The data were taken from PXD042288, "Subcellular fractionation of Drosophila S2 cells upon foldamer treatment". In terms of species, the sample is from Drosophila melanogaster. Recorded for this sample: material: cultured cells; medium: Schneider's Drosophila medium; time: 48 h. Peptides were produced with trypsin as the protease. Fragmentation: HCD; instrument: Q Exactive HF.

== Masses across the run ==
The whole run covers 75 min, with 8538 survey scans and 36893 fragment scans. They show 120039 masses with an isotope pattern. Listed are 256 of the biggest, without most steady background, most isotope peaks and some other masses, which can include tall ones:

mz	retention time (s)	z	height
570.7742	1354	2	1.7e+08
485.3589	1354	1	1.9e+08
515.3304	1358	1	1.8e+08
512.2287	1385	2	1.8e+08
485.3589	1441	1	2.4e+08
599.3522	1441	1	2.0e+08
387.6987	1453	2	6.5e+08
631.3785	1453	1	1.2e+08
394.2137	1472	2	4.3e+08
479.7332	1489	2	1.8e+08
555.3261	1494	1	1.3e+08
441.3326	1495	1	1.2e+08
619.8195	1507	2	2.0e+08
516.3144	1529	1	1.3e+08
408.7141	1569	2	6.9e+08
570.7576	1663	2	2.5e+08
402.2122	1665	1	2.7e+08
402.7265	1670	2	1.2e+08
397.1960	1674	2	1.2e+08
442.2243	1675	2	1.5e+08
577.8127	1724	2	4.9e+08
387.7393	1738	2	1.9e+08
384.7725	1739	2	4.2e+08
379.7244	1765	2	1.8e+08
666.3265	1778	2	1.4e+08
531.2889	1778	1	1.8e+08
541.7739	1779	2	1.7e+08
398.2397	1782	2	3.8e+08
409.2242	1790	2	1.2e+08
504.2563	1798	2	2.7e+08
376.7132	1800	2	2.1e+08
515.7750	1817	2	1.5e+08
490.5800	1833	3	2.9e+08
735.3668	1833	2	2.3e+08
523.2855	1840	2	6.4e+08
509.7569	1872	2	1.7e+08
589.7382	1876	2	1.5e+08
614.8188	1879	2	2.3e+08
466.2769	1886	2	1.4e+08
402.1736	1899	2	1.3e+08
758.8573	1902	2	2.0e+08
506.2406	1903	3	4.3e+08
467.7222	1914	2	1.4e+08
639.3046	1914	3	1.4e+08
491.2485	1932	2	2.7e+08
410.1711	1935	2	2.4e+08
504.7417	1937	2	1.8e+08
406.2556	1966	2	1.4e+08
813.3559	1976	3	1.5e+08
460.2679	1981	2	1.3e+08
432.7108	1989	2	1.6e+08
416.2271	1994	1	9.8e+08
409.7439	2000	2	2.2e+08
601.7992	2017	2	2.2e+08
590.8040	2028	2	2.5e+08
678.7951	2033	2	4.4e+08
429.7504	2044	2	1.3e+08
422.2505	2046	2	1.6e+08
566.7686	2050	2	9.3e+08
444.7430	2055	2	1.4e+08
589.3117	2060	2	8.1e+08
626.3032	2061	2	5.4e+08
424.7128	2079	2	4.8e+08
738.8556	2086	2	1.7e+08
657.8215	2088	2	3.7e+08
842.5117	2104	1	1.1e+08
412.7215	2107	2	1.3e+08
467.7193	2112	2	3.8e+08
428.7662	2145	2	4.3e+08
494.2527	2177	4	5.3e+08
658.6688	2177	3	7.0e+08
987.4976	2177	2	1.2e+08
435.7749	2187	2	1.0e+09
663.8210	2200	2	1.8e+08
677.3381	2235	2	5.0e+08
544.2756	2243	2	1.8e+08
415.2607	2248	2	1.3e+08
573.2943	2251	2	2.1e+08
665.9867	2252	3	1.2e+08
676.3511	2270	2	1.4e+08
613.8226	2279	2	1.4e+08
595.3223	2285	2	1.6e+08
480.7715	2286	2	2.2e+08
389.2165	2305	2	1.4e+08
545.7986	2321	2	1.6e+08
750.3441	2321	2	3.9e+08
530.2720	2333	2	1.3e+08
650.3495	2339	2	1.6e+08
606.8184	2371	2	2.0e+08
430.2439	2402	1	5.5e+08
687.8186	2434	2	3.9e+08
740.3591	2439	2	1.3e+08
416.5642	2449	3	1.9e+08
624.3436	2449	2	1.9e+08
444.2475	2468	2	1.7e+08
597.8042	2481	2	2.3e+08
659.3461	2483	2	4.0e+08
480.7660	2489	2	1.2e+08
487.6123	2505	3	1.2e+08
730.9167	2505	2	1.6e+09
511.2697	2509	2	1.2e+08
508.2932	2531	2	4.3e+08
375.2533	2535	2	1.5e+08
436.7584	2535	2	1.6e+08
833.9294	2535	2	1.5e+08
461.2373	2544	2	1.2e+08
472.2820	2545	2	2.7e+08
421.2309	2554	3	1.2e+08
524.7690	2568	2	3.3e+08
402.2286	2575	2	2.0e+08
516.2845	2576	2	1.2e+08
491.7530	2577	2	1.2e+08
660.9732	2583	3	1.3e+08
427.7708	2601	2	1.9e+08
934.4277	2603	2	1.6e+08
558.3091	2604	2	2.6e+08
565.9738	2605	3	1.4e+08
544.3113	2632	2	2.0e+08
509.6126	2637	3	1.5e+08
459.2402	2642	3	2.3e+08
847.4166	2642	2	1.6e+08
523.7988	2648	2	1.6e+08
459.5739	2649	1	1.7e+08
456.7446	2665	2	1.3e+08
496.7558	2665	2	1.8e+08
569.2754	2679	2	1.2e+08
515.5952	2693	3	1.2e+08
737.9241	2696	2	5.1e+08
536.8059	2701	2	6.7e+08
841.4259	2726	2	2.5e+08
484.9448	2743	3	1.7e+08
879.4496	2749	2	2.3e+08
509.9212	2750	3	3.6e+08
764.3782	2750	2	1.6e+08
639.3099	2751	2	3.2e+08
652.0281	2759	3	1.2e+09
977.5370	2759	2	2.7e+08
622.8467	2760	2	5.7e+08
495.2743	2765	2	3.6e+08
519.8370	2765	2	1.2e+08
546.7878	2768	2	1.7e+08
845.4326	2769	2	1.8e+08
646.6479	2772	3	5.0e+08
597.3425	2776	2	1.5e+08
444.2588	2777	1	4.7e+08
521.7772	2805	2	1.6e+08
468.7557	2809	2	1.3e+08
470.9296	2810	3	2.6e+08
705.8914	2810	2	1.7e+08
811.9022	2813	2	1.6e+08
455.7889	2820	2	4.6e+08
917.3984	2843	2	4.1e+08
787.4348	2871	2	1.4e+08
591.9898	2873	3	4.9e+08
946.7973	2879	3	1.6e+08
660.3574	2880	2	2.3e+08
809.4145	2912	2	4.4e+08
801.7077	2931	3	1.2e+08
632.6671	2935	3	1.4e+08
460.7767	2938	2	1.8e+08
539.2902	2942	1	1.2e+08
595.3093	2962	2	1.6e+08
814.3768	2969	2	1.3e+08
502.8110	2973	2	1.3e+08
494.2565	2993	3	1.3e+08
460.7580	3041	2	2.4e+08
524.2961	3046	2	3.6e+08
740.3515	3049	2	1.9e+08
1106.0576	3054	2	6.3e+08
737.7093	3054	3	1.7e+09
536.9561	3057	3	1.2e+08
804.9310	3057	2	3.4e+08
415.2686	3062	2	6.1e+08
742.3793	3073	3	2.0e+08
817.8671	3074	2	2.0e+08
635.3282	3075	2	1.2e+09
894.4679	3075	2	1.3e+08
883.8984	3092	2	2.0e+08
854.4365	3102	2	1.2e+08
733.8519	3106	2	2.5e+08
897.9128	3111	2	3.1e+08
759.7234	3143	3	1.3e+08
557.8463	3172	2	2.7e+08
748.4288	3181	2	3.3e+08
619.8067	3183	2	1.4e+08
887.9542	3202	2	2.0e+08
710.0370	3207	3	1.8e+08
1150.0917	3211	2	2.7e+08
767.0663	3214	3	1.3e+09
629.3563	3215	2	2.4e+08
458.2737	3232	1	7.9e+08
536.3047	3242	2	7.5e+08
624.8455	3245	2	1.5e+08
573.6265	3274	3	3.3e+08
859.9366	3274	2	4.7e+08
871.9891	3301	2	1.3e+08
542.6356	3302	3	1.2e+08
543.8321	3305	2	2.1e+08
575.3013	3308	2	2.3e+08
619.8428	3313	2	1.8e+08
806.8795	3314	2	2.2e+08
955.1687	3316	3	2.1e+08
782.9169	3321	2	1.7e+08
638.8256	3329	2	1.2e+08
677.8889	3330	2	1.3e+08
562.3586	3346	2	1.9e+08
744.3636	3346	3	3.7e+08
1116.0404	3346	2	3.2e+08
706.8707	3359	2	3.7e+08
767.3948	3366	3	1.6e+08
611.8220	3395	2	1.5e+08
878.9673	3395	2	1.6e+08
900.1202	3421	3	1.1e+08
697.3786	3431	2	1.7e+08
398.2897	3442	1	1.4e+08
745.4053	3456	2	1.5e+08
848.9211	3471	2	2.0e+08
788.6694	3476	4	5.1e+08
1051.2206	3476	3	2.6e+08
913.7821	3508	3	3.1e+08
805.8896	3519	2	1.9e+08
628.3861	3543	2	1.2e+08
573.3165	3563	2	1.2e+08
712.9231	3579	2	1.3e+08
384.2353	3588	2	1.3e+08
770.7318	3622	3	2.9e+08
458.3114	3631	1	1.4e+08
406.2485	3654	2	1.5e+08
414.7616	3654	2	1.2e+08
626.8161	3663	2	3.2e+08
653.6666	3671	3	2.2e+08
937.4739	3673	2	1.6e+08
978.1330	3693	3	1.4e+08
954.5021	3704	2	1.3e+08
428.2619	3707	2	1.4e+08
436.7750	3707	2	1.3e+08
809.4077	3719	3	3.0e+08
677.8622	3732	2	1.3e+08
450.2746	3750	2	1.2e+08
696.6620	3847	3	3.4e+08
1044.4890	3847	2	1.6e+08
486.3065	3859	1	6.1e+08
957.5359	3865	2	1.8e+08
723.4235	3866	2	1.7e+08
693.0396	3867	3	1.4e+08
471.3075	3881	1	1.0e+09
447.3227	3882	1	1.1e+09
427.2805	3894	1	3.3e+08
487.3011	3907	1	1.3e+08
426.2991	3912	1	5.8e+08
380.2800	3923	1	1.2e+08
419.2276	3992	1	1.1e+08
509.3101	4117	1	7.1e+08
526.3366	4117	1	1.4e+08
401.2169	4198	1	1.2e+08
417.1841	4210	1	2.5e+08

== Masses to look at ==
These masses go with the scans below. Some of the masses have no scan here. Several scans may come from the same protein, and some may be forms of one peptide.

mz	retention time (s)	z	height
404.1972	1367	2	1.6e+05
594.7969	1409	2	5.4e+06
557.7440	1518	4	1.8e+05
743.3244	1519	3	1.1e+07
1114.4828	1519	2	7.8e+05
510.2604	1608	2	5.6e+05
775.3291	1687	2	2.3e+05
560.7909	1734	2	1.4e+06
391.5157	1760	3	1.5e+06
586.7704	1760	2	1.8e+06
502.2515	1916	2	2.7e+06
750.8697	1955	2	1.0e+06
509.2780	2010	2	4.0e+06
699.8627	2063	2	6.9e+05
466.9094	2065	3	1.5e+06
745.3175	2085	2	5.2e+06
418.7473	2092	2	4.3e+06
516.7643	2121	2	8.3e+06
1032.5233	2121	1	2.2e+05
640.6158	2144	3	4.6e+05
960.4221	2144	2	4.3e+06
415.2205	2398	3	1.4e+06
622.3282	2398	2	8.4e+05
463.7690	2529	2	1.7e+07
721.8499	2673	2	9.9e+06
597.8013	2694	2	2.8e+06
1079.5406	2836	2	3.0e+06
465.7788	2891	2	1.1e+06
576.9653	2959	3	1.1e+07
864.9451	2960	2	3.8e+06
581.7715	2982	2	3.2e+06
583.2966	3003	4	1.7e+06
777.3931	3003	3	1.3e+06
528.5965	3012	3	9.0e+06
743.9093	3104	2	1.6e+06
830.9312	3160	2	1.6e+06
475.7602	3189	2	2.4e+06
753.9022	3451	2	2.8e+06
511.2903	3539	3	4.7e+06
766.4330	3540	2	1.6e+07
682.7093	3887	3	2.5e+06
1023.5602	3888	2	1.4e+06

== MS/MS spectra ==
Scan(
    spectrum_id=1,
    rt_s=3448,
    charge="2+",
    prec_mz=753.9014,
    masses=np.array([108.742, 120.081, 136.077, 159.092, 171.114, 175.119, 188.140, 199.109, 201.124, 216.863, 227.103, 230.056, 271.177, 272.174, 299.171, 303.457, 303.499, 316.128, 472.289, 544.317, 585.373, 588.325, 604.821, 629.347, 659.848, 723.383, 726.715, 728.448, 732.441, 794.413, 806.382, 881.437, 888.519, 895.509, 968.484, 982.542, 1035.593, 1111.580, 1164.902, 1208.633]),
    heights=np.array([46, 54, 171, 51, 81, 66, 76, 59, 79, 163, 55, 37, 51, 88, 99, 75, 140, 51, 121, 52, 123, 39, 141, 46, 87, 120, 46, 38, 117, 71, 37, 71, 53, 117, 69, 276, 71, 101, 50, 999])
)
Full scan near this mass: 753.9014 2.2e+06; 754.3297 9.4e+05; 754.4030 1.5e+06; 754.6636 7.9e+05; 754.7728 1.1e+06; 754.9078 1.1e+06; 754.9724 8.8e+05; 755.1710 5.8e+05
Best candidate: LGQPESYFLSLPR, 99%
Protein: FI04487p (Kyat, Q8SXC2)
Ions assigned:
175.12 y1
272.17 y2
472.29 y4
585.37 y5
732.44 y6
895.51 y7
982.54 y8
1111.58 y9
1208.63 y10
604.82 y10++
171.11 b2
299.17 b3
659.85 y11-H2O++
271.18 a3
199.11 PE-CO internal
201.12 LS internal
227.10 PE internal
120.08 F immonium
136.08 Y immonium

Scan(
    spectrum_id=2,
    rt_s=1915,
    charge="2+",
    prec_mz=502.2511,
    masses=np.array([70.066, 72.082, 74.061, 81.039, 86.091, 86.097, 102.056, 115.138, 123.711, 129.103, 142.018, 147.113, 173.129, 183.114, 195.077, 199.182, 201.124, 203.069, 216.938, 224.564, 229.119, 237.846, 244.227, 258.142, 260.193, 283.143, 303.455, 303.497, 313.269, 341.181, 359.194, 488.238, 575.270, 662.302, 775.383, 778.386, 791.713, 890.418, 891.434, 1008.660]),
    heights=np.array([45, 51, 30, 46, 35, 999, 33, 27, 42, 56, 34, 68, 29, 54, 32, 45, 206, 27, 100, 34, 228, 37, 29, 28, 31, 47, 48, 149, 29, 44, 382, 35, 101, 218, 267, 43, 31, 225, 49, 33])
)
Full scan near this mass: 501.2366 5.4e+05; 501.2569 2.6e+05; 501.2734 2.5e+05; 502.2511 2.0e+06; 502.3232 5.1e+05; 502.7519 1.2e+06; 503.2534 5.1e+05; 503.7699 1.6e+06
Best candidate: IDLSSEPDK, 99%
Protein: FI04487p (Kyat, Q8SXC2)
Ions assigned:
147.11 y1
359.19 y3
488.24 y4
575.27 y5
662.30 y6
775.38 y7
890.42 y8
229.12 b2
129.10 y1-H2O
341.18 y3-H2O
201.12 a2
70.07 P immonium
86.10 L/I immonium
102.06 E immonium

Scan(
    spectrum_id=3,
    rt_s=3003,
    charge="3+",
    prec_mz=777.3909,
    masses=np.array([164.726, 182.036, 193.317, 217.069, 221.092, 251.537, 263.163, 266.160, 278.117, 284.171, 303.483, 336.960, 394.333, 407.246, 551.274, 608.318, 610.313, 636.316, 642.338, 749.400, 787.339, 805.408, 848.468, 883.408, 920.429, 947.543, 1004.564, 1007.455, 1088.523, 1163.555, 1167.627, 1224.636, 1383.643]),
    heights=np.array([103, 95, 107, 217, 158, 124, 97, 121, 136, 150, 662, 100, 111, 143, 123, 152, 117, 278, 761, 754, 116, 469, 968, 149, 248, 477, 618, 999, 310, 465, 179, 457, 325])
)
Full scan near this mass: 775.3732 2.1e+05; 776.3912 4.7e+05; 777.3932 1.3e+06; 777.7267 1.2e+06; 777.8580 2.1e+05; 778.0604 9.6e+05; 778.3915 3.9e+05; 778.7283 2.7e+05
Best candidate: NLDHGVLVVGYGVSDYPNFHK, 99%
Protein: Cathepsin F (CtsF, Q9VN93)
Ions assigned:
284.17 y2
642.34 y5
805.41 y6
920.43 y7
1007.46 y8
1163.56 y10
1383.64 y12
636.32 b6
749.40 b7
848.47 b8
947.54 b9
1004.56 b10
1167.63 b11
1224.64 b12
1088.52 y9-H2O
608.32 a6
221.09 GY internal
278.12 GYG internal

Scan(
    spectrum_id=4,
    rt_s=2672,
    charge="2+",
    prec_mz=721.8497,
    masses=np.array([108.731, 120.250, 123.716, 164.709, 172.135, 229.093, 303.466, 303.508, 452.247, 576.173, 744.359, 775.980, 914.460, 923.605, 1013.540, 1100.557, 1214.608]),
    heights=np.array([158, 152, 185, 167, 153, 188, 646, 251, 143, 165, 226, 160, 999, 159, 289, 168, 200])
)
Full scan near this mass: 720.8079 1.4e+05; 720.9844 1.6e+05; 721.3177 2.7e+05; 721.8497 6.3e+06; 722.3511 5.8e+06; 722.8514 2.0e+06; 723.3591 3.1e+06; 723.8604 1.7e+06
Best candidate: NNNSVGIYEFASK, 99%
Protein: UPF0587 protein CG4646 (CG4646, A1Z9A2)
Ions assigned:
452.25 y4
744.36 y6
914.46 y8
1013.54 y9
1100.56 y10
1214.61 y11
229.09 b2

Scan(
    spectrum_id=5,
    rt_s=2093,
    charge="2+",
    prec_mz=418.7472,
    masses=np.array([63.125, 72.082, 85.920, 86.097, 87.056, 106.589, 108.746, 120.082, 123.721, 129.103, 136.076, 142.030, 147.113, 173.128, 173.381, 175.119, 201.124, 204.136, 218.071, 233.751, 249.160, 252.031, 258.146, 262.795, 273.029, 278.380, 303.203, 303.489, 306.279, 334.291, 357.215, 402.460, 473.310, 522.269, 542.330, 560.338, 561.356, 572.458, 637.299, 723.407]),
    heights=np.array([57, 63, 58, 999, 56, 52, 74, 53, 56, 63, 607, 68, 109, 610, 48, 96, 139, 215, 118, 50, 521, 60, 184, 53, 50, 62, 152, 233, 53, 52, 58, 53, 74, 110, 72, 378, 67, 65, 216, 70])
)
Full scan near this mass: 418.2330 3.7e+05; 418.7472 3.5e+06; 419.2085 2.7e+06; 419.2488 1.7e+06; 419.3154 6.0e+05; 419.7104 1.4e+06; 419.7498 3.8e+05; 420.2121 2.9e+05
Best candidate: LYSGLVGK, 99%
Protein: FI04487p (Kyat, Q8SXC2)
Ions assigned:
147.11 y1
204.14 y2
303.20 y3
473.31 y5
560.34 y6
723.41 y7
129.10 y1-H2O
542.33 y6-H2O
249.16 a2
258.15 SGL internal
357.22 SGLV internal
72.08 V immonium
86.10 L/I immonium
136.08 Y immonium

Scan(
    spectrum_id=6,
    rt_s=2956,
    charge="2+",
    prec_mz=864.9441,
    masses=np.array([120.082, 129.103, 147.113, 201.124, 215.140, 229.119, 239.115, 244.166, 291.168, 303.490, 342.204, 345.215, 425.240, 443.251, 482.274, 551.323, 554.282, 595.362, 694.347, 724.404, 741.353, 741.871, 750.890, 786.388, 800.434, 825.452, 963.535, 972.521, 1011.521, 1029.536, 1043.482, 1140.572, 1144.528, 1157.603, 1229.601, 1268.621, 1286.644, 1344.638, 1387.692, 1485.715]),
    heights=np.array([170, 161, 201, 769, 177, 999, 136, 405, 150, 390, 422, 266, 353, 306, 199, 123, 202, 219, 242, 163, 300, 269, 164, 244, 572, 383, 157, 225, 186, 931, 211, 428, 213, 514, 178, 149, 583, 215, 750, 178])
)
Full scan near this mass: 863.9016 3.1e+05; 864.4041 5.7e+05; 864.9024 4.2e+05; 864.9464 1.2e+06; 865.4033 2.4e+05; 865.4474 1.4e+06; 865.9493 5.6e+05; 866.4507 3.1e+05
Best candidate: DILTEQGFTEIHTPK, 99%
Protein: Aspartate--tRNA ligase, cytoplasmic (AspRS, Q7K0E6)
Ions assigned:
147.11 y1
244.17 y2
345.22 y3
482.27 y4
595.36 y5
724.40 y6
825.45 y7
972.52 y8
1029.54 y9
1157.60 y10
1286.64 y11
1387.69 y12
694.35 y12++
750.89 y13++
229.12 b2
342.20 b3
443.25 b4
1485.72 b13
129.10 y1-H2O
1011.52 y9-H2O
1140.57 y10-NH3
1268.62 y11-H2O
425.24 b4-H2O
554.28 b5-H2O
1229.60 b11-H2O
201.12 a2
215.14 LT internal
239.12 HT internal
120.08 F immonium

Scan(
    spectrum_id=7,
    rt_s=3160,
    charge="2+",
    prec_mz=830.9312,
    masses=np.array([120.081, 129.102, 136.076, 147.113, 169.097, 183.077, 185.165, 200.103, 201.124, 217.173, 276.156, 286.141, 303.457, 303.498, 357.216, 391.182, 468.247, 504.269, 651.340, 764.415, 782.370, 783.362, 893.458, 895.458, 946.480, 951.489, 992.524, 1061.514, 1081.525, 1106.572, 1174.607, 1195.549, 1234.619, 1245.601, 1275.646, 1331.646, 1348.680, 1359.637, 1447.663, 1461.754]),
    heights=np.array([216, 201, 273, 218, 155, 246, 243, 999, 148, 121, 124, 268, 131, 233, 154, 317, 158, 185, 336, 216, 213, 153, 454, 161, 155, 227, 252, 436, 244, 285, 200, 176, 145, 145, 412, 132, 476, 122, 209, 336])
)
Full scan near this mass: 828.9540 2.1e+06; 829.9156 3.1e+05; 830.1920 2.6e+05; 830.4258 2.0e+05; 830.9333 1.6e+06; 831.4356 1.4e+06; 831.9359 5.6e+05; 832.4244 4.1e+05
Best candidate: AQINQNVELFIDEK, 99%
Protein: V-type proton ATPase subunit E (Vha26, P54611)
Ions assigned:
147.11 y1
276.16 y2
391.18 y3
504.27 y4
651.34 y5
764.42 y6
893.46 y7
992.52 y8
1106.57 y9
1234.62 y10
1348.68 y11
1461.75 y12
200.10 b2
129.10 y1-H2O
1331.65 y11-NH3
183.08 b2-NH3
120.08 F immonium

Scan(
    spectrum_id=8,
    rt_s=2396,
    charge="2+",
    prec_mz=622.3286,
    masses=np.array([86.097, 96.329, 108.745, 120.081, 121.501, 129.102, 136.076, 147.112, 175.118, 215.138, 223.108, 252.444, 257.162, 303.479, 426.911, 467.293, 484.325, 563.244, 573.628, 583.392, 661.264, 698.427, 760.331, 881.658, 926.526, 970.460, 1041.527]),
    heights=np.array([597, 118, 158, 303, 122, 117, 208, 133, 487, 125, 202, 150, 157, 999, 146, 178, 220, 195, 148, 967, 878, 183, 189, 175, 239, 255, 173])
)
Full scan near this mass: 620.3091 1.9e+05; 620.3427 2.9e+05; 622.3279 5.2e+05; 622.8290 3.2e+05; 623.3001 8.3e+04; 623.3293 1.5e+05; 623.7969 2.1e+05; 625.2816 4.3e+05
Best candidate: C[+58.0055]REVDVPLVR, 90%
Protein: V-type proton ATPase subunit E (Vha26, P54611)
Ions assigned:
175.12 y1
484.33 y4
583.39 y5
698.43 y6
926.53 y8
661.26 b5
760.33 b6
970.46 b8
257.16 y2-NH3
467.29 y4-NH3
86.10 L/I immonium

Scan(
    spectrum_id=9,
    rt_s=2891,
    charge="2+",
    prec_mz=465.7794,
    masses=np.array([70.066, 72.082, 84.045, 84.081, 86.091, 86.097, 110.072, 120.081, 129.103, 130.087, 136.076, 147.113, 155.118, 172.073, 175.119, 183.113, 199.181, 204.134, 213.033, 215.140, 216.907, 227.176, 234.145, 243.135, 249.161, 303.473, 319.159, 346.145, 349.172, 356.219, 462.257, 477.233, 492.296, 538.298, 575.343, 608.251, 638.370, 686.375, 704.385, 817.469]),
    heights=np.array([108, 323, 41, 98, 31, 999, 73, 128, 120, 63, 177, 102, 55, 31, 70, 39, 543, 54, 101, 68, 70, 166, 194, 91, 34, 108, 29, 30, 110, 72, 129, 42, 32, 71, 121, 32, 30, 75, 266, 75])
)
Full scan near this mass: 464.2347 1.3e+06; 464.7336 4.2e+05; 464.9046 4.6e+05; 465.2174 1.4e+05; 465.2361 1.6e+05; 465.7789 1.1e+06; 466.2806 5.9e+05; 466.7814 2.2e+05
Best candidate: LLEILDSK, 99%
Protein: Tetraspanin (Tsp39D, Q9VID1)
Ions assigned:
147.11 y1
234.15 y2
349.17 y3
462.26 y4
575.34 y5
704.39 y6
817.47 y7
227.18 b2
356.22 b3
129.10 y1-H2O
130.09 y1-NH3
686.38 y6-H2O
199.18 a2
215.14 LE-CO internal
243.14 LE internal
84.05 E-H2O immonium
84.08 K-NH3 immonium
86.10 L/I immonium

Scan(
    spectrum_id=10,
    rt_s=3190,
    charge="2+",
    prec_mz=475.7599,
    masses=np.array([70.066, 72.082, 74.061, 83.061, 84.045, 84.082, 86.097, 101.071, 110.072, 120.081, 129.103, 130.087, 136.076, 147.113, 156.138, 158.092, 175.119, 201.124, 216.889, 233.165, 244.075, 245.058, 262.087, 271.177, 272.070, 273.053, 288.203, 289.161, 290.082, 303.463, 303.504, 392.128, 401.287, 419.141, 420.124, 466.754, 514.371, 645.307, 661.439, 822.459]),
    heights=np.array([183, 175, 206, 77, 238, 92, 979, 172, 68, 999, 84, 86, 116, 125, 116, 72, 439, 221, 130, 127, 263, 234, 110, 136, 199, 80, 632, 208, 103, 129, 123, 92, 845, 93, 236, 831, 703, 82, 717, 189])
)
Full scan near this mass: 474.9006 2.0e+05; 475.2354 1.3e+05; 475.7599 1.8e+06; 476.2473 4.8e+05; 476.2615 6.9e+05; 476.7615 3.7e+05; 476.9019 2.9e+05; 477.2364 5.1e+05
Best candidate: QC[+58.0055]FLILR, 90%
Protein: Aspartate--tRNA ligase, cytoplasmic (AspRS, Q7K0E6)
Ions assigned:
175.12 y1
288.20 y2
401.29 y3
514.37 y4
661.44 y5
822.46 y6
290.08 b2
158.09 y1-NH3
271.18 y2-NH3
272.07 b2-H2O
273.05 b2-NH3
419.14 b3-H2O
420.12 b3-NH3
645.31 b5-H2O
101.07 a1
262.09 a2
466.75 precursor-H2O++
84.05 Q-NH3 immonium
86.10 L/I immonium
120.08 F immonium

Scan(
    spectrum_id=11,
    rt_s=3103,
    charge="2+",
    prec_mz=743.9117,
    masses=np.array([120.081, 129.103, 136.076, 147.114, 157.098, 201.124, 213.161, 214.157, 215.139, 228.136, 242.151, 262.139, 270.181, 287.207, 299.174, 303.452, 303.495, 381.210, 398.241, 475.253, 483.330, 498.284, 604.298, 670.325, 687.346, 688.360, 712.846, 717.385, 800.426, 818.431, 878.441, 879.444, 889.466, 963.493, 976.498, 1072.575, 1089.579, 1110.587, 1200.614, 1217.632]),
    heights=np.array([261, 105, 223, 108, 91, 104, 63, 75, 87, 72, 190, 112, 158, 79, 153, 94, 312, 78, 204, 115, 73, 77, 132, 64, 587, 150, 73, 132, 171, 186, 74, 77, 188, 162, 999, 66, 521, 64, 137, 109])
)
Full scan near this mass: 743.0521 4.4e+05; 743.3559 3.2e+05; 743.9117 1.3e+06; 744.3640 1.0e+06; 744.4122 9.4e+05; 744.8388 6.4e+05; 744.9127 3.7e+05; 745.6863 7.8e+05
Best candidate: VGLQISATLENVDK, 99%
Protein: UPF0587 protein CG4646 (CG4646, A1Z9A2)
Ions assigned:
147.11 y1
262.14 y2
475.25 y4
604.30 y5
717.39 y6
818.43 y7
889.47 y8
976.50 y9
1089.58 y10
1217.63 y11
157.10 b2
270.18 b3
398.24 b4
800.43 y7-H2O
1200.61 y11-NH3
381.21 b4-NH3
129.10 a2
201.12 IS internal
214.16 LQ-CO internal
215.14 TL internal
242.15 LQ internal
299.17 GLQ internal

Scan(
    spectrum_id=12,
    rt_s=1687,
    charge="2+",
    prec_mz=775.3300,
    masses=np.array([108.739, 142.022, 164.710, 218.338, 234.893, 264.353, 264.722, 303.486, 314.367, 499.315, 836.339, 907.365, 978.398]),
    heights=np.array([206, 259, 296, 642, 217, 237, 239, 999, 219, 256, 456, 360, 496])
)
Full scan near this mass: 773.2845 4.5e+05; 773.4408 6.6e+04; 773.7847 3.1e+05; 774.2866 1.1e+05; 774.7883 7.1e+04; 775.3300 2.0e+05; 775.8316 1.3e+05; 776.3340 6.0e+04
Best candidate: IEEEAAAADGTDDDK, 60%
Protein: Density-regulated protein homolog (DENR, Q9VX98), if the peptide is right
Ions assigned:
836.34 y8
907.37 y9
978.40 y10

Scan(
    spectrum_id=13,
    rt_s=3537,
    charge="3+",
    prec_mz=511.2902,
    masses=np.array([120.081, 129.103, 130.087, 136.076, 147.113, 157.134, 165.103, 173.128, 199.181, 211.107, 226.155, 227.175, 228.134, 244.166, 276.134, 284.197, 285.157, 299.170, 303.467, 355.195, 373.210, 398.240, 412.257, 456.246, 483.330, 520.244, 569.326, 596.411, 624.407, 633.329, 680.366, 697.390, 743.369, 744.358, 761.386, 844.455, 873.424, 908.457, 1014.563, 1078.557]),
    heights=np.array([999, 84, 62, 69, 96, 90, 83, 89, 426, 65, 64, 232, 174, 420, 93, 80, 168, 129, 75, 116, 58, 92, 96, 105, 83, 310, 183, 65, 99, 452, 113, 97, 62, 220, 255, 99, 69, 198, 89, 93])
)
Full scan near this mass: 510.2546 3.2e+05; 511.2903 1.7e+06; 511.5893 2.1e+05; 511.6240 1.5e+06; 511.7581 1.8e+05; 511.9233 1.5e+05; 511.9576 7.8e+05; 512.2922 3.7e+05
Best candidate: LIVQGLFQIM(ox)EPK, 99%
Protein: V-type proton ATPase subunit E (Vha26, P54611)
Ions assigned:
147.11 y1
244.17 y2
373.21 y3
520.24 y4
633.33 y5
761.39 y6
908.46 y7
1078.56 y9
227.18 b2
624.41 b6
129.10 y1-H2O
130.09 y1-NH3
226.16 y2-H2O
355.20 y3-H2O
456.25 y4-CH4SO
569.33 y5-CH4SO
697.39 y6-CH4SO
743.37 y6-H2O
744.36 y6-NH3
844.46 y7-CH4SO
1014.56 y9-CH4SO
199.18 a2
596.41 a6
228.13 VQ internal
276.13 FQ internal
285.16 VQG internal
299.17 QGL internal
398.24 IVQG internal
120.08 F immonium

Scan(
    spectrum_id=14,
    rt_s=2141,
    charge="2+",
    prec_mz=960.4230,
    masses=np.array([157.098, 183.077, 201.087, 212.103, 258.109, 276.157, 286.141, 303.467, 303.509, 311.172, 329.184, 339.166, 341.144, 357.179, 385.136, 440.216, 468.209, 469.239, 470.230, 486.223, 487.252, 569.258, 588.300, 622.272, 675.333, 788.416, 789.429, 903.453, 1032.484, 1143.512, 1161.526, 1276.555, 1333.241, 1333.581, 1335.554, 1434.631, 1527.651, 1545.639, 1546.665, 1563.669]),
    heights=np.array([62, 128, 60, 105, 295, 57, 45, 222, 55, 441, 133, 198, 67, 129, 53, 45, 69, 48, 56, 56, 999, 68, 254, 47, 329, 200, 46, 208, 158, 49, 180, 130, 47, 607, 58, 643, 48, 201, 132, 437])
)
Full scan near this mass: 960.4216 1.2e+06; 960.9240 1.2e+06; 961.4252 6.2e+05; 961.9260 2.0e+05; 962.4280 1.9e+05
Best candidate: EAGVETGDEEDLSTPNEK, 99%
Protein: Aspartate--tRNA ligase, cytoplasmic (AspRS, Q7K0E6)
Ions assigned:
276.16 y2
487.25 y4
588.30 y5
675.33 y6
788.42 y7
903.45 y8
1032.48 y9
1161.53 y10
1276.56 y11
1333.58 y12
1434.63 y13
1563.67 y14
201.09 b2
258.11 b3
357.18 b4
486.22 b5
469.24 y4-H2O
470.23 y4-NH3
1143.51 y10-H2O
183.08 b2-H2O
339.17 b4-H2O
468.21 b5-H2O
569.26 b6-H2O
329.18 a4
157.10 GV internal
212.10 PN internal
286.14 GVE internal
341.14 PNE internal

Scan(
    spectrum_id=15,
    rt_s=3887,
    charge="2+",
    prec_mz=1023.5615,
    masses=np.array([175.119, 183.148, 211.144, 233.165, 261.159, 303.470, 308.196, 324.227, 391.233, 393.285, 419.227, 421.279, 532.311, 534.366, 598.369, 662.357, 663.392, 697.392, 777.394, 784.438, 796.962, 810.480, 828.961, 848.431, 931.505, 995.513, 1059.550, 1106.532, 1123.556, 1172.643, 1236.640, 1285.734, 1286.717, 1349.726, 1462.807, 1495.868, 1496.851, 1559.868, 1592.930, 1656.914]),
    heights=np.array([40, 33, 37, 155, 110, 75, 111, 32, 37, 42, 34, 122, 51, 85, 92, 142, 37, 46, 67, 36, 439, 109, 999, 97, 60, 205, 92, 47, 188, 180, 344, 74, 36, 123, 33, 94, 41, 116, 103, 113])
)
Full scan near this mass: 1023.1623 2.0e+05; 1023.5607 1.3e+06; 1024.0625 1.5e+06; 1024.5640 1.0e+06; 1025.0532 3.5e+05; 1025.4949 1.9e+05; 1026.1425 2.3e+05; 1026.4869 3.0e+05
Best candidate: FLEPPLILQFADGVAM(ox)LR, 99%
Protein: Aspartate--tRNA ligase, cytoplasmic (AspRS, Q7K0E6)
Ions assigned:
175.12 y1
777.39 y7
848.43 y8
1123.56 y10
1236.64 y11
1349.73 y12
1462.81 y13
1559.87 y14
1656.91 y15
828.96 y15++
261.16 b2
697.39 b6
810.48 b7
598.37 y6-CH4SO
931.51 y9-CH4SO
1106.53 y10-NH3
1172.64 y11-CH4SO
1285.73 y12-CH4SO
1495.87 y14-CH4SO
796.96 y15-CH4SO++
233.17 a2
183.15 PL-CO internal
211.14 PL internal
308.20 PPL internal
324.23 PLI internal
421.28 PPLI internal
534.37 PPLIL internal

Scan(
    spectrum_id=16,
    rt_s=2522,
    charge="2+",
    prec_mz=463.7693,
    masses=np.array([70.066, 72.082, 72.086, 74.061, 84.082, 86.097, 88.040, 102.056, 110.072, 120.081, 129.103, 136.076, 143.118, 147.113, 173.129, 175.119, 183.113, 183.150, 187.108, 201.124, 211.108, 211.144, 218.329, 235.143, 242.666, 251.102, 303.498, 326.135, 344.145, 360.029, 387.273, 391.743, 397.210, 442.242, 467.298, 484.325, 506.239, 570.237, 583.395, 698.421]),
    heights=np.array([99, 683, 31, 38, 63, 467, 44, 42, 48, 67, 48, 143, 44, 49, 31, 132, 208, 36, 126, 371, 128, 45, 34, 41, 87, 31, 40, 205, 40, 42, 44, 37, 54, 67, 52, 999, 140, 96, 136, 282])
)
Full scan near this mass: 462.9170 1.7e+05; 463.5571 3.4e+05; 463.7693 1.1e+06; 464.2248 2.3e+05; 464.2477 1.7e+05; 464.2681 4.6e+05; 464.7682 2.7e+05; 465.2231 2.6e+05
Against scan 8, this peptide measures about 317.12 Da lighter. The peaks in common include scan 8's y1, y4, y5 and y6. Moved by the same mass: scan 8's b5 to 344.15 (b3 here).
Best candidate: EVDVPLVR, 99%
Protein: V-type proton ATPase subunit E (Vha26, P54611)
Ions assigned:
175.12 y1
387.27 y3
484.33 y4
242.67 y4++
583.40 y5
698.42 y6
344.15 b3
467.30 y4-NH3
211.11 b2-H2O
326.14 b3-H2O
102.06 a1
201.12 a2
183.15 PL-CO internal
211.14 PL internal
70.07 P immonium
72.08 V immonium
86.10 L/I immonium
88.04 D immonium

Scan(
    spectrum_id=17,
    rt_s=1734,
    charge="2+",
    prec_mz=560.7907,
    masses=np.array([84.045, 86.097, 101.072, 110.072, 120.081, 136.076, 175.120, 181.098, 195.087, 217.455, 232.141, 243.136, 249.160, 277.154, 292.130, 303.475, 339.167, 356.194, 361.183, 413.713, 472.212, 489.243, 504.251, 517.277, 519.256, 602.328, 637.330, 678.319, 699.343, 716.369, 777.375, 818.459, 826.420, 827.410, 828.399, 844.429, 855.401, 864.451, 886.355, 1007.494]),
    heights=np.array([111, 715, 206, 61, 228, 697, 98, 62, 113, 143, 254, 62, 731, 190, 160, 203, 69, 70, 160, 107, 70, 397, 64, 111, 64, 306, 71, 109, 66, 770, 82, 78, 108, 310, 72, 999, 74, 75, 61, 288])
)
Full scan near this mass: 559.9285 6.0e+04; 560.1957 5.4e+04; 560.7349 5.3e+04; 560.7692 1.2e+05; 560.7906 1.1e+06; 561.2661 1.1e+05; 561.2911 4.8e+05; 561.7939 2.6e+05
Best candidate: IYQNIQEGR, 99%
Protein: Ras-related protein Rab-14 (Rab14, Q86BK8)
Ions assigned:
175.12 y1
232.14 y2
361.18 y3
489.24 y4
602.33 y5
716.37 y6
844.43 y7
1007.49 y8
504.25 y8++
277.15 b2
519.26 b4
472.21 y4-NH3
699.34 y6-NH3
826.42 y7-H2O
827.41 y7-NH3
413.71 y7-H2O++
249.16 a2
292.13 YQ internal
356.19 QNI internal
84.05 E-H2O immonium
86.10 L/I immonium
101.07 Q immonium
136.08 Y immonium

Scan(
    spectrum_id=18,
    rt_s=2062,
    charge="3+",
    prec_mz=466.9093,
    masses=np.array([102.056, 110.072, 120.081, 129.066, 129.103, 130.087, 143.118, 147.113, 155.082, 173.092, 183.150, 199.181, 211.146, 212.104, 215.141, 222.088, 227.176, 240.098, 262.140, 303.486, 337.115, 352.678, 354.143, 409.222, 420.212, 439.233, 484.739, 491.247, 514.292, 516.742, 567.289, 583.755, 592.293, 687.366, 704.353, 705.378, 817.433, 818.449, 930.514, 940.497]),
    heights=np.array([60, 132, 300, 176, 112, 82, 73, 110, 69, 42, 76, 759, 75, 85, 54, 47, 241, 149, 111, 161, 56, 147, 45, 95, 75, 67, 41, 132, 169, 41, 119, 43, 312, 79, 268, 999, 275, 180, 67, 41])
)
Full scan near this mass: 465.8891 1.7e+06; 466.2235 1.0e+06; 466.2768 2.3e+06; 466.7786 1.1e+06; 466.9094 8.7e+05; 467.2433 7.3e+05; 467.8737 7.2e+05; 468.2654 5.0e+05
Best candidate: EQNPLLHQYTR, 99%
Protein: FI04487p (Kyat, Q8SXC2)
Ions assigned:
439.23 y3
567.29 y4
704.35 y5
352.68 y5++
817.43 y6
409.22 y6++
930.51 y7
514.29 y8++
240.10 b2-H2O
354.14 b3-H2O
102.06 a1
110.07 H immonium
Likely interfering peptide: LILTASADK, 2+, precursor 466.28. Ions: y1 147.11, b2 227.18, y2 262.14, y4 420.21, y5 491.25, y6 592.29, y7 705.38

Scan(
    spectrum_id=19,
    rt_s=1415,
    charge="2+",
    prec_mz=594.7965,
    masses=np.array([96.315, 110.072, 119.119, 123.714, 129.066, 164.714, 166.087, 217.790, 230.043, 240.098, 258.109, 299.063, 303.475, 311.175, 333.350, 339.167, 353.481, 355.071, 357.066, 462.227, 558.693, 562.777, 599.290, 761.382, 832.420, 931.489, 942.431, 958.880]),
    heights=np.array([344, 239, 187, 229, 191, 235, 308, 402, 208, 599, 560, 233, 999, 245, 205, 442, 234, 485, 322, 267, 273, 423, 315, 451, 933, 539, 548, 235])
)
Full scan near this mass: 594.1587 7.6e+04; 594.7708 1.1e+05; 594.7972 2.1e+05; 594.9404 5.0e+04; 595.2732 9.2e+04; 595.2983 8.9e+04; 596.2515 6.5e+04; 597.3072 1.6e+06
Best candidate: EQVANGEQVSK, 90%
Protein: Aspartate--tRNA ligase, cytoplasmic (AspRS, Q7K0E6)
Ions assigned:
761.38 y7
832.42 y8
931.49 y9
258.11 b2
240.10 b2-H2O
339.17 b3-H2O

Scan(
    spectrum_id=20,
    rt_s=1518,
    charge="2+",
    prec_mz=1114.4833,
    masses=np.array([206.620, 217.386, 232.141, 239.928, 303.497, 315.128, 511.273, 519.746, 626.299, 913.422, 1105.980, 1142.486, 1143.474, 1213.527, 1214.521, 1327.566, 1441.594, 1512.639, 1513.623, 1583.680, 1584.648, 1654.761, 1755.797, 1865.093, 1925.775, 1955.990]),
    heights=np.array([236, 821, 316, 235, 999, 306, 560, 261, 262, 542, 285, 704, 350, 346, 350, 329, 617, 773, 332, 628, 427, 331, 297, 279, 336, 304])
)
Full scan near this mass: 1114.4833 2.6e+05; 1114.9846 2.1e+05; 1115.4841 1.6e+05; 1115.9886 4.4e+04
Best candidate: AENASTAAANNAGGDSAEDHAAGR, 99%
Protein: Aspartate--tRNA ligase, cytoplasmic (AspRS, Q7K0E6)
Ions assigned:
232.14 y2
511.27 y5
626.30 y6
913.42 y9
1142.49 y12
1213.53 y13
1327.57 y14
1441.59 y15
1512.64 y16
1583.68 y17
1755.80 y19
315.13 b3
1925.78 b21
1584.65 b18-H2O
1105.98 precursor-NH3++
1214.52 y13 iso1

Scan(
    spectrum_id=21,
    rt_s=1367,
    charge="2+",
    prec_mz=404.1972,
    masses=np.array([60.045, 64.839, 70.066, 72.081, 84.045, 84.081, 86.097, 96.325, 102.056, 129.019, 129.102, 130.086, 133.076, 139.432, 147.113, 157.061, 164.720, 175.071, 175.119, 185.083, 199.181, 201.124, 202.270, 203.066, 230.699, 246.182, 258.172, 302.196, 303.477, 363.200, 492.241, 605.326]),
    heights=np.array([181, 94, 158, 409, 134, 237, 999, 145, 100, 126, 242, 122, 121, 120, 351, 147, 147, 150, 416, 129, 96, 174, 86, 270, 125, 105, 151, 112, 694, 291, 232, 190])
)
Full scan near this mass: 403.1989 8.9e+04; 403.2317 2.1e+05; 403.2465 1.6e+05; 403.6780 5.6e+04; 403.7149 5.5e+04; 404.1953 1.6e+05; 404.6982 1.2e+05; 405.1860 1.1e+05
Best candidate: SDLESTR, 75%
Protein: Ras-related protein Rab-14 (Rab14, Q86BK8), if the peptide is right
Ions assigned:
175.12 y1
363.20 y3
492.24 y4
605.33 y5
203.07 b2
60.05 a1
175.07 a2
84.05 E-H2O immonium
86.10 L/I immonium
102.06 E immonium

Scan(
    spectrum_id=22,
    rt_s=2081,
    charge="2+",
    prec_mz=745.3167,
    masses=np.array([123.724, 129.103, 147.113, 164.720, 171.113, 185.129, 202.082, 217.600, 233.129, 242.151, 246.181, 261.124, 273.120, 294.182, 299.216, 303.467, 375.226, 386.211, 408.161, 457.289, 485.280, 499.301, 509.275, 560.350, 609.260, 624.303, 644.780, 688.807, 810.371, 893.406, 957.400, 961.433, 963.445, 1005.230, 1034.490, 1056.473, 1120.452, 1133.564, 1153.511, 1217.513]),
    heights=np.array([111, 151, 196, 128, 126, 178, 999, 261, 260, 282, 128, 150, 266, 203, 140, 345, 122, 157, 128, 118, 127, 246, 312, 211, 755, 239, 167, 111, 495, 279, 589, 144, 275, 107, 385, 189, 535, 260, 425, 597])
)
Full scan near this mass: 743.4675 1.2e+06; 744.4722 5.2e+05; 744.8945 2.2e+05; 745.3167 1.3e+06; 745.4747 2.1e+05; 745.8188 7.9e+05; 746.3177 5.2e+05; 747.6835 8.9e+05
Best candidate: SNAPYM(ox)ADDSGAFK, 99%
Protein: a variant or close relative of UPF0587 protein CG4646 (CG4646, A1Z9A2)
Ions assigned:
147.11 y1
294.18 y2
509.28 y5
624.30 y6
810.37 y8
957.40 y9
1120.45 y10
1217.51 y11
609.26 y11++
644.78 y12++
202.08 b2
273.12 b3
129.10 y1-H2O
893.41 y9-CH4SO
1153.51 y11-CH4SO
233.13 PY-CO internal
261.12 PY internal
408.16 PYM(ox) internal

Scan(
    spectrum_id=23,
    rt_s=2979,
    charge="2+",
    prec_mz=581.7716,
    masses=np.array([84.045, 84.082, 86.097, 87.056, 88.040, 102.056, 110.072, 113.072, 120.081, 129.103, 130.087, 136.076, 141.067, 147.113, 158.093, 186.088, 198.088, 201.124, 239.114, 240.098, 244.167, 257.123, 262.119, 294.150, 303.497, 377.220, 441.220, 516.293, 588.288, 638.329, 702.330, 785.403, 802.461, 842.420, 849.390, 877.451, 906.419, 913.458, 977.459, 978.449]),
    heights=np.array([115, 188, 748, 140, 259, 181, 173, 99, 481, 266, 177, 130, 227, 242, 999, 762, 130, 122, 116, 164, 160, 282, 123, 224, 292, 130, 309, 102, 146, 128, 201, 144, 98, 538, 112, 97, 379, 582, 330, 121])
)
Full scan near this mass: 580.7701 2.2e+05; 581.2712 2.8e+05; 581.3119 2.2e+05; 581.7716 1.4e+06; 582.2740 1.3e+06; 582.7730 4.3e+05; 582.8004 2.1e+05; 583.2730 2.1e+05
Best candidate: NAAGFNFFM(ox)K, 99%
Protein: UPF0587 protein CG4646 (CG4646, A1Z9A2)
Ions assigned:
147.11 y1
294.15 y2
441.22 y3
588.29 y4
702.33 y5
849.39 y6
906.42 y7
977.46 y8
186.09 b2
257.12 b3
129.10 y1-H2O
130.09 y1-NH3
377.22 y3-CH4SO
638.33 y5-CH4SO
785.40 y6-CH4SO
842.42 y7-CH4SO
913.46 y8-CH4SO
239.11 b3-H2O
240.10 b3-NH3
87.06 a1
158.09 a2
262.12 FN internal
84.08 K-NH3 immonium
120.08 F immonium

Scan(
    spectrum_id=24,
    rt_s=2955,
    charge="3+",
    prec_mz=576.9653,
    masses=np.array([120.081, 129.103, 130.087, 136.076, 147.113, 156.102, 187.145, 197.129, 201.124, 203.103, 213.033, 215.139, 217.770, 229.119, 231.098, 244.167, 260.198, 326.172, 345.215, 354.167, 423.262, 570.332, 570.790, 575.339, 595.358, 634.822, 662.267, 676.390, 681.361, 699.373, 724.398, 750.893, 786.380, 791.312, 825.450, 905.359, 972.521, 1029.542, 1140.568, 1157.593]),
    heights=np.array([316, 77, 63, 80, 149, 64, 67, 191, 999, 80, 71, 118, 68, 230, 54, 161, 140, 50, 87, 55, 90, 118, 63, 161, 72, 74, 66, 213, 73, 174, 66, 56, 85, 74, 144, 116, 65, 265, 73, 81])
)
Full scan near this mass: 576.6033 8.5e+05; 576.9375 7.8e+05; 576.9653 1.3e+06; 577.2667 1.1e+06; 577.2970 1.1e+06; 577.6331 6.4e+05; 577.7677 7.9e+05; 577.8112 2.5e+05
Same neutral mass as scan 6, in a different charge state and at about the same time. Shared peaks include that scan's y3, y5, y6, y7, y8, y9, y10 and y13++.
Best candidate: DILTEQGFTEIHTPK, 99%
Protein: Aspartate--tRNA ligase, cytoplasmic (AspRS, Q7K0E6)
Ions assigned:
147.11 y1
244.17 y2
345.22 y3
595.36 y5
724.40 y6
825.45 y7
972.52 y8
1029.54 y9
1157.59 y10
750.89 y13++
229.12 b2
129.10 y1-H2O
130.09 y1-NH3
1140.57 y10-NH3
570.79 y10-NH3++
634.82 y11-H2O++
201.12 a2
187.15 LT-CO internal
197.13 LT-H2O internal
203.10 TE-CO internal
215.14 LT internal
231.10 TE internal
120.08 F immonium

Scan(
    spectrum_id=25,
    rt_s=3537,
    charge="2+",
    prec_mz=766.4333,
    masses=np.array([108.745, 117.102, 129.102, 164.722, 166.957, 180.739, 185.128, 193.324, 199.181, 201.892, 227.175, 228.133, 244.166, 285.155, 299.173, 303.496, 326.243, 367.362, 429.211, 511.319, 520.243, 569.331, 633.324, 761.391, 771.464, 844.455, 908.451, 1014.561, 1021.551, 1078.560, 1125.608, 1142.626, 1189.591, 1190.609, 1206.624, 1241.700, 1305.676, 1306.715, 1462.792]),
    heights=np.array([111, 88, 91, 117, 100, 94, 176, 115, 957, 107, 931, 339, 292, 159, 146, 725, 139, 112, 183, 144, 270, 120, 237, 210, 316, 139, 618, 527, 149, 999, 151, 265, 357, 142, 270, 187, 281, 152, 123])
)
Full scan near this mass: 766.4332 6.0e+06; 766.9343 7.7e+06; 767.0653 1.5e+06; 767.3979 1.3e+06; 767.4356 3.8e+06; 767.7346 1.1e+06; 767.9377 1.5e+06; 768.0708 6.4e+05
Same neutral mass as scan 13, at another charge and at about the same time. The peaks in common include scan 13's b2, y2, y4, y5, y6, y7 and y9.
Best candidate: LIVQGLFQIM(ox)EPK, 99%
Protein: V-type proton ATPase subunit E (Vha26, P54611)
Ions assigned:
244.17 y2
520.24 y4
633.32 y5
761.39 y6
908.45 y7
1021.55 y8
1078.56 y9
1206.62 y10
1305.68 y11
227.18 b2
326.24 b3
511.32 b5
771.46 b7
129.10 y1-H2O
569.33 y5-CH4SO
844.46 y7-CH4SO
1014.56 y9-CH4SO
1189.59 y10-NH3
1142.63 b10-NH3
199.18 a2
228.13 VQ internal
285.16 VQG internal
299.17 QGL internal

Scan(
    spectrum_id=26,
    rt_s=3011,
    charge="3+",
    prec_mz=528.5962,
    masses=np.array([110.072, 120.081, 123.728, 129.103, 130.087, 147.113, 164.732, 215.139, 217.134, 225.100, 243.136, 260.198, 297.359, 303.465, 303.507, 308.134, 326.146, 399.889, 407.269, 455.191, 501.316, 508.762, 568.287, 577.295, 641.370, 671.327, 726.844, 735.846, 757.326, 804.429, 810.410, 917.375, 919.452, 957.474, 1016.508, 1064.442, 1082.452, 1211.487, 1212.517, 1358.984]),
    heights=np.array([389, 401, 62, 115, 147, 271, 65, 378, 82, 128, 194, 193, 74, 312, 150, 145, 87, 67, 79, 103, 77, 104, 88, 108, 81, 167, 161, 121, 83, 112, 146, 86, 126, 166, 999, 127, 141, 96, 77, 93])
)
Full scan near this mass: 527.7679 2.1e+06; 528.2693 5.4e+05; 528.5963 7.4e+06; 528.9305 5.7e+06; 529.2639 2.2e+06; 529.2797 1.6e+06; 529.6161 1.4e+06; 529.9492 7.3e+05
Best candidate: LETSHPDYSFFLK, 99%
Protein: UPF0587 protein CG4646 (CG4646, A1Z9A2)
Ions assigned:
147.11 y1
260.20 y2
407.27 y3
641.37 y5
804.43 y6
919.45 y7
1016.51 y8
508.76 y8++
577.30 y9++
671.33 y11++
735.85 y12++
243.14 b2
129.10 y1-H2O
130.09 y1-NH3
568.29 y9-H2O++
726.84 y12-H2O++
215.14 a2
225.10 SH internal
308.13 TSH-H2O internal
326.15 TSH internal
455.19 ETSH internal
757.33 PDYSFF internal
110.07 H immonium
120.08 F immonium

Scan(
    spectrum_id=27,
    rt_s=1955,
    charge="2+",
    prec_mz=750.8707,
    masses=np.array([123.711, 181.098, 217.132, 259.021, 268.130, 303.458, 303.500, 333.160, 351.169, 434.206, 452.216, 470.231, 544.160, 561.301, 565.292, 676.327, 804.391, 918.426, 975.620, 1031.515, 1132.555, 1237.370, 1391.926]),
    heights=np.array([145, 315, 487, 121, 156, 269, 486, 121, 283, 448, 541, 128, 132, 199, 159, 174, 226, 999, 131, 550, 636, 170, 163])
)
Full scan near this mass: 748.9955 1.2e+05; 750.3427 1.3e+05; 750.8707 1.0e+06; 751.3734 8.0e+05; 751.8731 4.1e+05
Best candidate: no confident match

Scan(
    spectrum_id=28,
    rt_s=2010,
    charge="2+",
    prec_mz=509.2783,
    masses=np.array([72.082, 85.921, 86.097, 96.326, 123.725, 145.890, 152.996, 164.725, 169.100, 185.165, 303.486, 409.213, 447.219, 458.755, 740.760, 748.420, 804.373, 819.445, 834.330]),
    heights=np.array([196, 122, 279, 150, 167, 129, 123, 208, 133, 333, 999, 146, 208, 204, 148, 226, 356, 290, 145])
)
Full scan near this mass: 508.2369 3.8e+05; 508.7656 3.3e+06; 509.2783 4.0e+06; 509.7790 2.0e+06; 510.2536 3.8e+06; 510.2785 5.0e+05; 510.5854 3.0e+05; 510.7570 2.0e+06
Best candidate: TPANQAIFR, 85%
Protein: Aspartate--tRNA ligase, cytoplasmic (AspRS, Q7K0E6)
Ions assigned:
748.42 y6
819.45 y7
458.76 y8++
86.10 L/I immonium

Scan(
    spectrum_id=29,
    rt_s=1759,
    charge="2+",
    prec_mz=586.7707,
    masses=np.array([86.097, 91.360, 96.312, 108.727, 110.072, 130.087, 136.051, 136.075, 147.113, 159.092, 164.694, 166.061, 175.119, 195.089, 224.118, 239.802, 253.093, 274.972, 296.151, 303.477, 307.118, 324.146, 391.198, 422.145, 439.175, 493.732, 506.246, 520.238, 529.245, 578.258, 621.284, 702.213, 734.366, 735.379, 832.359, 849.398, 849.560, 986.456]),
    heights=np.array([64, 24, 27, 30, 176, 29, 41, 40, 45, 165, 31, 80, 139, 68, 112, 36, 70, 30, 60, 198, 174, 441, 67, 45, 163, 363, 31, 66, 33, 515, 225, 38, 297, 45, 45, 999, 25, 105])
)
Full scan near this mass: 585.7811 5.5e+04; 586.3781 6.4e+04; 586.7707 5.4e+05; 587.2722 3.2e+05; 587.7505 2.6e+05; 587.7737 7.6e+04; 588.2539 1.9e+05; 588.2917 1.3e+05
Best candidate: WHDITESER, 99%
Protein: UPF0587 protein CG4646 (CG4646, A1Z9A2)
Ions assigned:
175.12 y1
391.20 y3
520.24 y4
621.28 y5
734.37 y6
849.40 y7
986.46 y8
493.73 y8++
324.15 b2
439.18 b3
832.36 y7-NH3
296.15 a2
578.26 precursor-NH3++
253.09 HD internal
86.10 L/I immonium
110.07 H immonium
159.09 W immonium

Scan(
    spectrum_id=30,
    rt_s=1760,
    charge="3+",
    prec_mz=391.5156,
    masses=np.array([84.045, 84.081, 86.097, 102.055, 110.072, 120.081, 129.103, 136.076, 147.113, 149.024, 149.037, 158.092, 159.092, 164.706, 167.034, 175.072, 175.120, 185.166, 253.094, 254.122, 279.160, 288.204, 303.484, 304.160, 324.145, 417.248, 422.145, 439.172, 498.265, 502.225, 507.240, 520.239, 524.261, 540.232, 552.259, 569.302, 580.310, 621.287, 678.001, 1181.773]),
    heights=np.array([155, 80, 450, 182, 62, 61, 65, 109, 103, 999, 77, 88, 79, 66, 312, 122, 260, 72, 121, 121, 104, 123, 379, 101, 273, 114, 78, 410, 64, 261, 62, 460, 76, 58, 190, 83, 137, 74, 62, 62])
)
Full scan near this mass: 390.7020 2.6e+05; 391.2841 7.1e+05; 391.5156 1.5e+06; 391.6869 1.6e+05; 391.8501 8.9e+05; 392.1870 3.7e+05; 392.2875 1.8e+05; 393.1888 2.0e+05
The same neutral mass as scan 29, at another charge and at about the same time. Recurring here: scan 29's b2, b3, y1, y4 and y5.
Best candidate: WHDITESER, 99%
Protein: UPF0587 protein CG4646 (CG4646, A1Z9A2)
Ions assigned:
175.12 y1
304.16 y2
520.24 y4
621.29 y5
324.15 b2
439.17 b3
552.26 b4
158.09 y1-NH3
502.23 y4-H2O
524.26 a4
253.09 HD internal
84.05 E-H2O immonium
86.10 L/I immonium
102.06 E immonium
110.07 H immonium
159.09 W immonium

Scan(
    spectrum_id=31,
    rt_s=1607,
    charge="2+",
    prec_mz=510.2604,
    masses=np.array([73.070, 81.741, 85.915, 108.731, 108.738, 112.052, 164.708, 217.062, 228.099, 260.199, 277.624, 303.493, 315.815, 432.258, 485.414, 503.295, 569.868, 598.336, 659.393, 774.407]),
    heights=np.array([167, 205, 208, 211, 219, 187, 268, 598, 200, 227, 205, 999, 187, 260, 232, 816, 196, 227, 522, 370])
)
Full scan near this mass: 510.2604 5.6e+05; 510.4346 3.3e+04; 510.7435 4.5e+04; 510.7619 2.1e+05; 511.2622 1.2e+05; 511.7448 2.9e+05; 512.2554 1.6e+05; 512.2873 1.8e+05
Best candidate: SSADGVATVGR, 90%
Protein: Protein immune deficiency (imd, Q7K4Z4)
Ions assigned:
432.26 y4
503.30 y5
659.39 y7
774.41 y8
228.10 b3-H2O

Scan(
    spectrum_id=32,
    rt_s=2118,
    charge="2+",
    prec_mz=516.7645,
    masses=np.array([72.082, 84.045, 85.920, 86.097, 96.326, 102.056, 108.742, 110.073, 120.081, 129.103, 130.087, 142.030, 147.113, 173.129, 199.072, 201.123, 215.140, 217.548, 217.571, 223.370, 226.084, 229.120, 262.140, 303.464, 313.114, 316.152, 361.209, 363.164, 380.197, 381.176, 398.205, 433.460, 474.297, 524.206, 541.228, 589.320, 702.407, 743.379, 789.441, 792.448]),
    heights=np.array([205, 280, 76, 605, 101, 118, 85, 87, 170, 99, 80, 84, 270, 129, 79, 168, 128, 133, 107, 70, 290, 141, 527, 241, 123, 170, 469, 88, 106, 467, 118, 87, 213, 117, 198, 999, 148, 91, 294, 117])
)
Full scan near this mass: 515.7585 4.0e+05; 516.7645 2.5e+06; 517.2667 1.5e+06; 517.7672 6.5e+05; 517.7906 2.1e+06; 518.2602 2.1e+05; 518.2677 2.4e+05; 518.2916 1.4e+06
Best candidate: ENSIDIVDK, 99%
Protein: UPF0587 protein CG4646 (CG4646, A1Z9A2)
Ions assigned:
147.11 y1
262.14 y2
361.21 y3
474.30 y4
589.32 y5
702.41 y6
789.44 y7
129.10 y1-H2O
130.09 y1-NH3
226.08 b2-H2O
313.11 b3-H2O
541.23 b5-H2O
102.06 a1
173.13 SI-CO internal
201.12 SI internal
229.12 ID internal
316.15 SID internal
72.08 V immonium
84.05 E-H2O immonium
86.10 L/I immonium

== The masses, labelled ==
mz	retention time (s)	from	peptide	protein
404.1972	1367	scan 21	SDLESTR (uncertain)	Rab14, if the peptide is right
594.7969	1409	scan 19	EQVANGEQVSK	AspRS
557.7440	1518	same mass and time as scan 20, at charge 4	AENASTAAANNAGGDSAEDHAAGR	AspRS
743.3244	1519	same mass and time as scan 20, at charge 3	AENASTAAANNAGGDSAEDHAAGR	AspRS
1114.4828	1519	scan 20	AENASTAAANNAGGDSAEDHAAGR	AspRS
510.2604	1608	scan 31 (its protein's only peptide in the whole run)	SSADGVATVGR	imd (rests on one peptide)
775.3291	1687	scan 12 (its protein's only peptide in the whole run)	IEEEAAAADGTDDDK (uncertain)	DENR, if the peptide is right (rests on one peptide)
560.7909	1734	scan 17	IYQNIQEGR	Rab14
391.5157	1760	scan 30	WHDITESER	CG4646
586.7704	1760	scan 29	WHDITESER	CG4646
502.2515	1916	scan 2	IDLSSEPDK	Kyat
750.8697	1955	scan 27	unlabelled	-
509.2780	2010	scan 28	TPANQAIFR	AspRS
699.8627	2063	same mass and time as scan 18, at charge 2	EQNPLLHQYTR	Kyat
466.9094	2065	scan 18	EQNPLLHQYTR	Kyat
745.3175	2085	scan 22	SNAPYM(ox)ADDSGAFK	a variant or close relative of CG4646
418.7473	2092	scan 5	LYSGLVGK	Kyat
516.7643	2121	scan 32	ENSIDIVDK	CG4646
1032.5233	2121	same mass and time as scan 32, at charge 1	ENSIDIVDK	CG4646
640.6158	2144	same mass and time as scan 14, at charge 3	EAGVETGDEEDLSTPNEK	AspRS
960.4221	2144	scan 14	EAGVETGDEEDLSTPNEK	AspRS
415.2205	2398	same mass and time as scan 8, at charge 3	C[+58.0055]REVDVPLVR	Vha26
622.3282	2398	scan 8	C[+58.0055]REVDVPLVR	Vha26
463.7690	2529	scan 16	EVDVPLVR	Vha26
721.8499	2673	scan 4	NNNSVGIYEFASK	CG4646
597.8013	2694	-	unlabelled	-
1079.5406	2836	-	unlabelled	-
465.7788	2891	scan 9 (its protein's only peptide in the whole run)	LLEILDSK	Tsp39D (rests on one peptide)
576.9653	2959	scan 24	DILTEQGFTEIHTPK	AspRS
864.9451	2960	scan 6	DILTEQGFTEIHTPK	AspRS
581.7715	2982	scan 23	NAAGFNFFM(ox)K	CG4646
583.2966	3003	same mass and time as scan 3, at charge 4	NLDHGVLVVGYGVSDYPNFHK	CtsF
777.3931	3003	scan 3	NLDHGVLVVGYGVSDYPNFHK	CtsF
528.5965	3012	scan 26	LETSHPDYSFFLK	CG4646
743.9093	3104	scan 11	VGLQISATLENVDK	CG4646
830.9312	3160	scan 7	AQINQNVELFIDEK	Vha26
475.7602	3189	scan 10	QC[+58.0055]FLILR	AspRS
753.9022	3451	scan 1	LGQPESYFLSLPR	Kyat
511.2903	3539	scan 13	LIVQGLFQIM(ox)EPK	Vha26
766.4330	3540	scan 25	LIVQGLFQIM(ox)EPK	Vha26
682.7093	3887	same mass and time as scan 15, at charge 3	FLEPPLILQFADGVAM(ox)LR	AspRS
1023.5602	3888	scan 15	FLEPPLILQFADGVAM(ox)LR	AspRS

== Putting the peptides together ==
- Scans 1, 2, 5 and 18: 4 peptides of FI04487p (Kyat, Q8SXC2). These scans cover residues 89-99, 113-120, 331-343 and 383-391 of its 450 residues.
- Scans 4, 11, 22, 23, 26, 29, 30 and 32: 7 peptides of UPF0587 protein CG4646 (CG4646, A1Z9A2) or of its close relatives.
- Scans 6, 10, 14, 15, 19, 20, 24 and 28: 7 peptides of Aspartate--tRNA ligase, cytoplasmic (AspRS, Q7K0E6). These scans cover residues 6-16, 33-56, 104-110, 219-227, 238-252 and 369-404 of its 531 residues.
- Scans 7, 8, 13, 16 and 25: 4 peptides of V-type proton ATPase subunit E (Vha26, P54611). These scans cover residues 119-131, 136-145 and 157-170 of its 226 residues.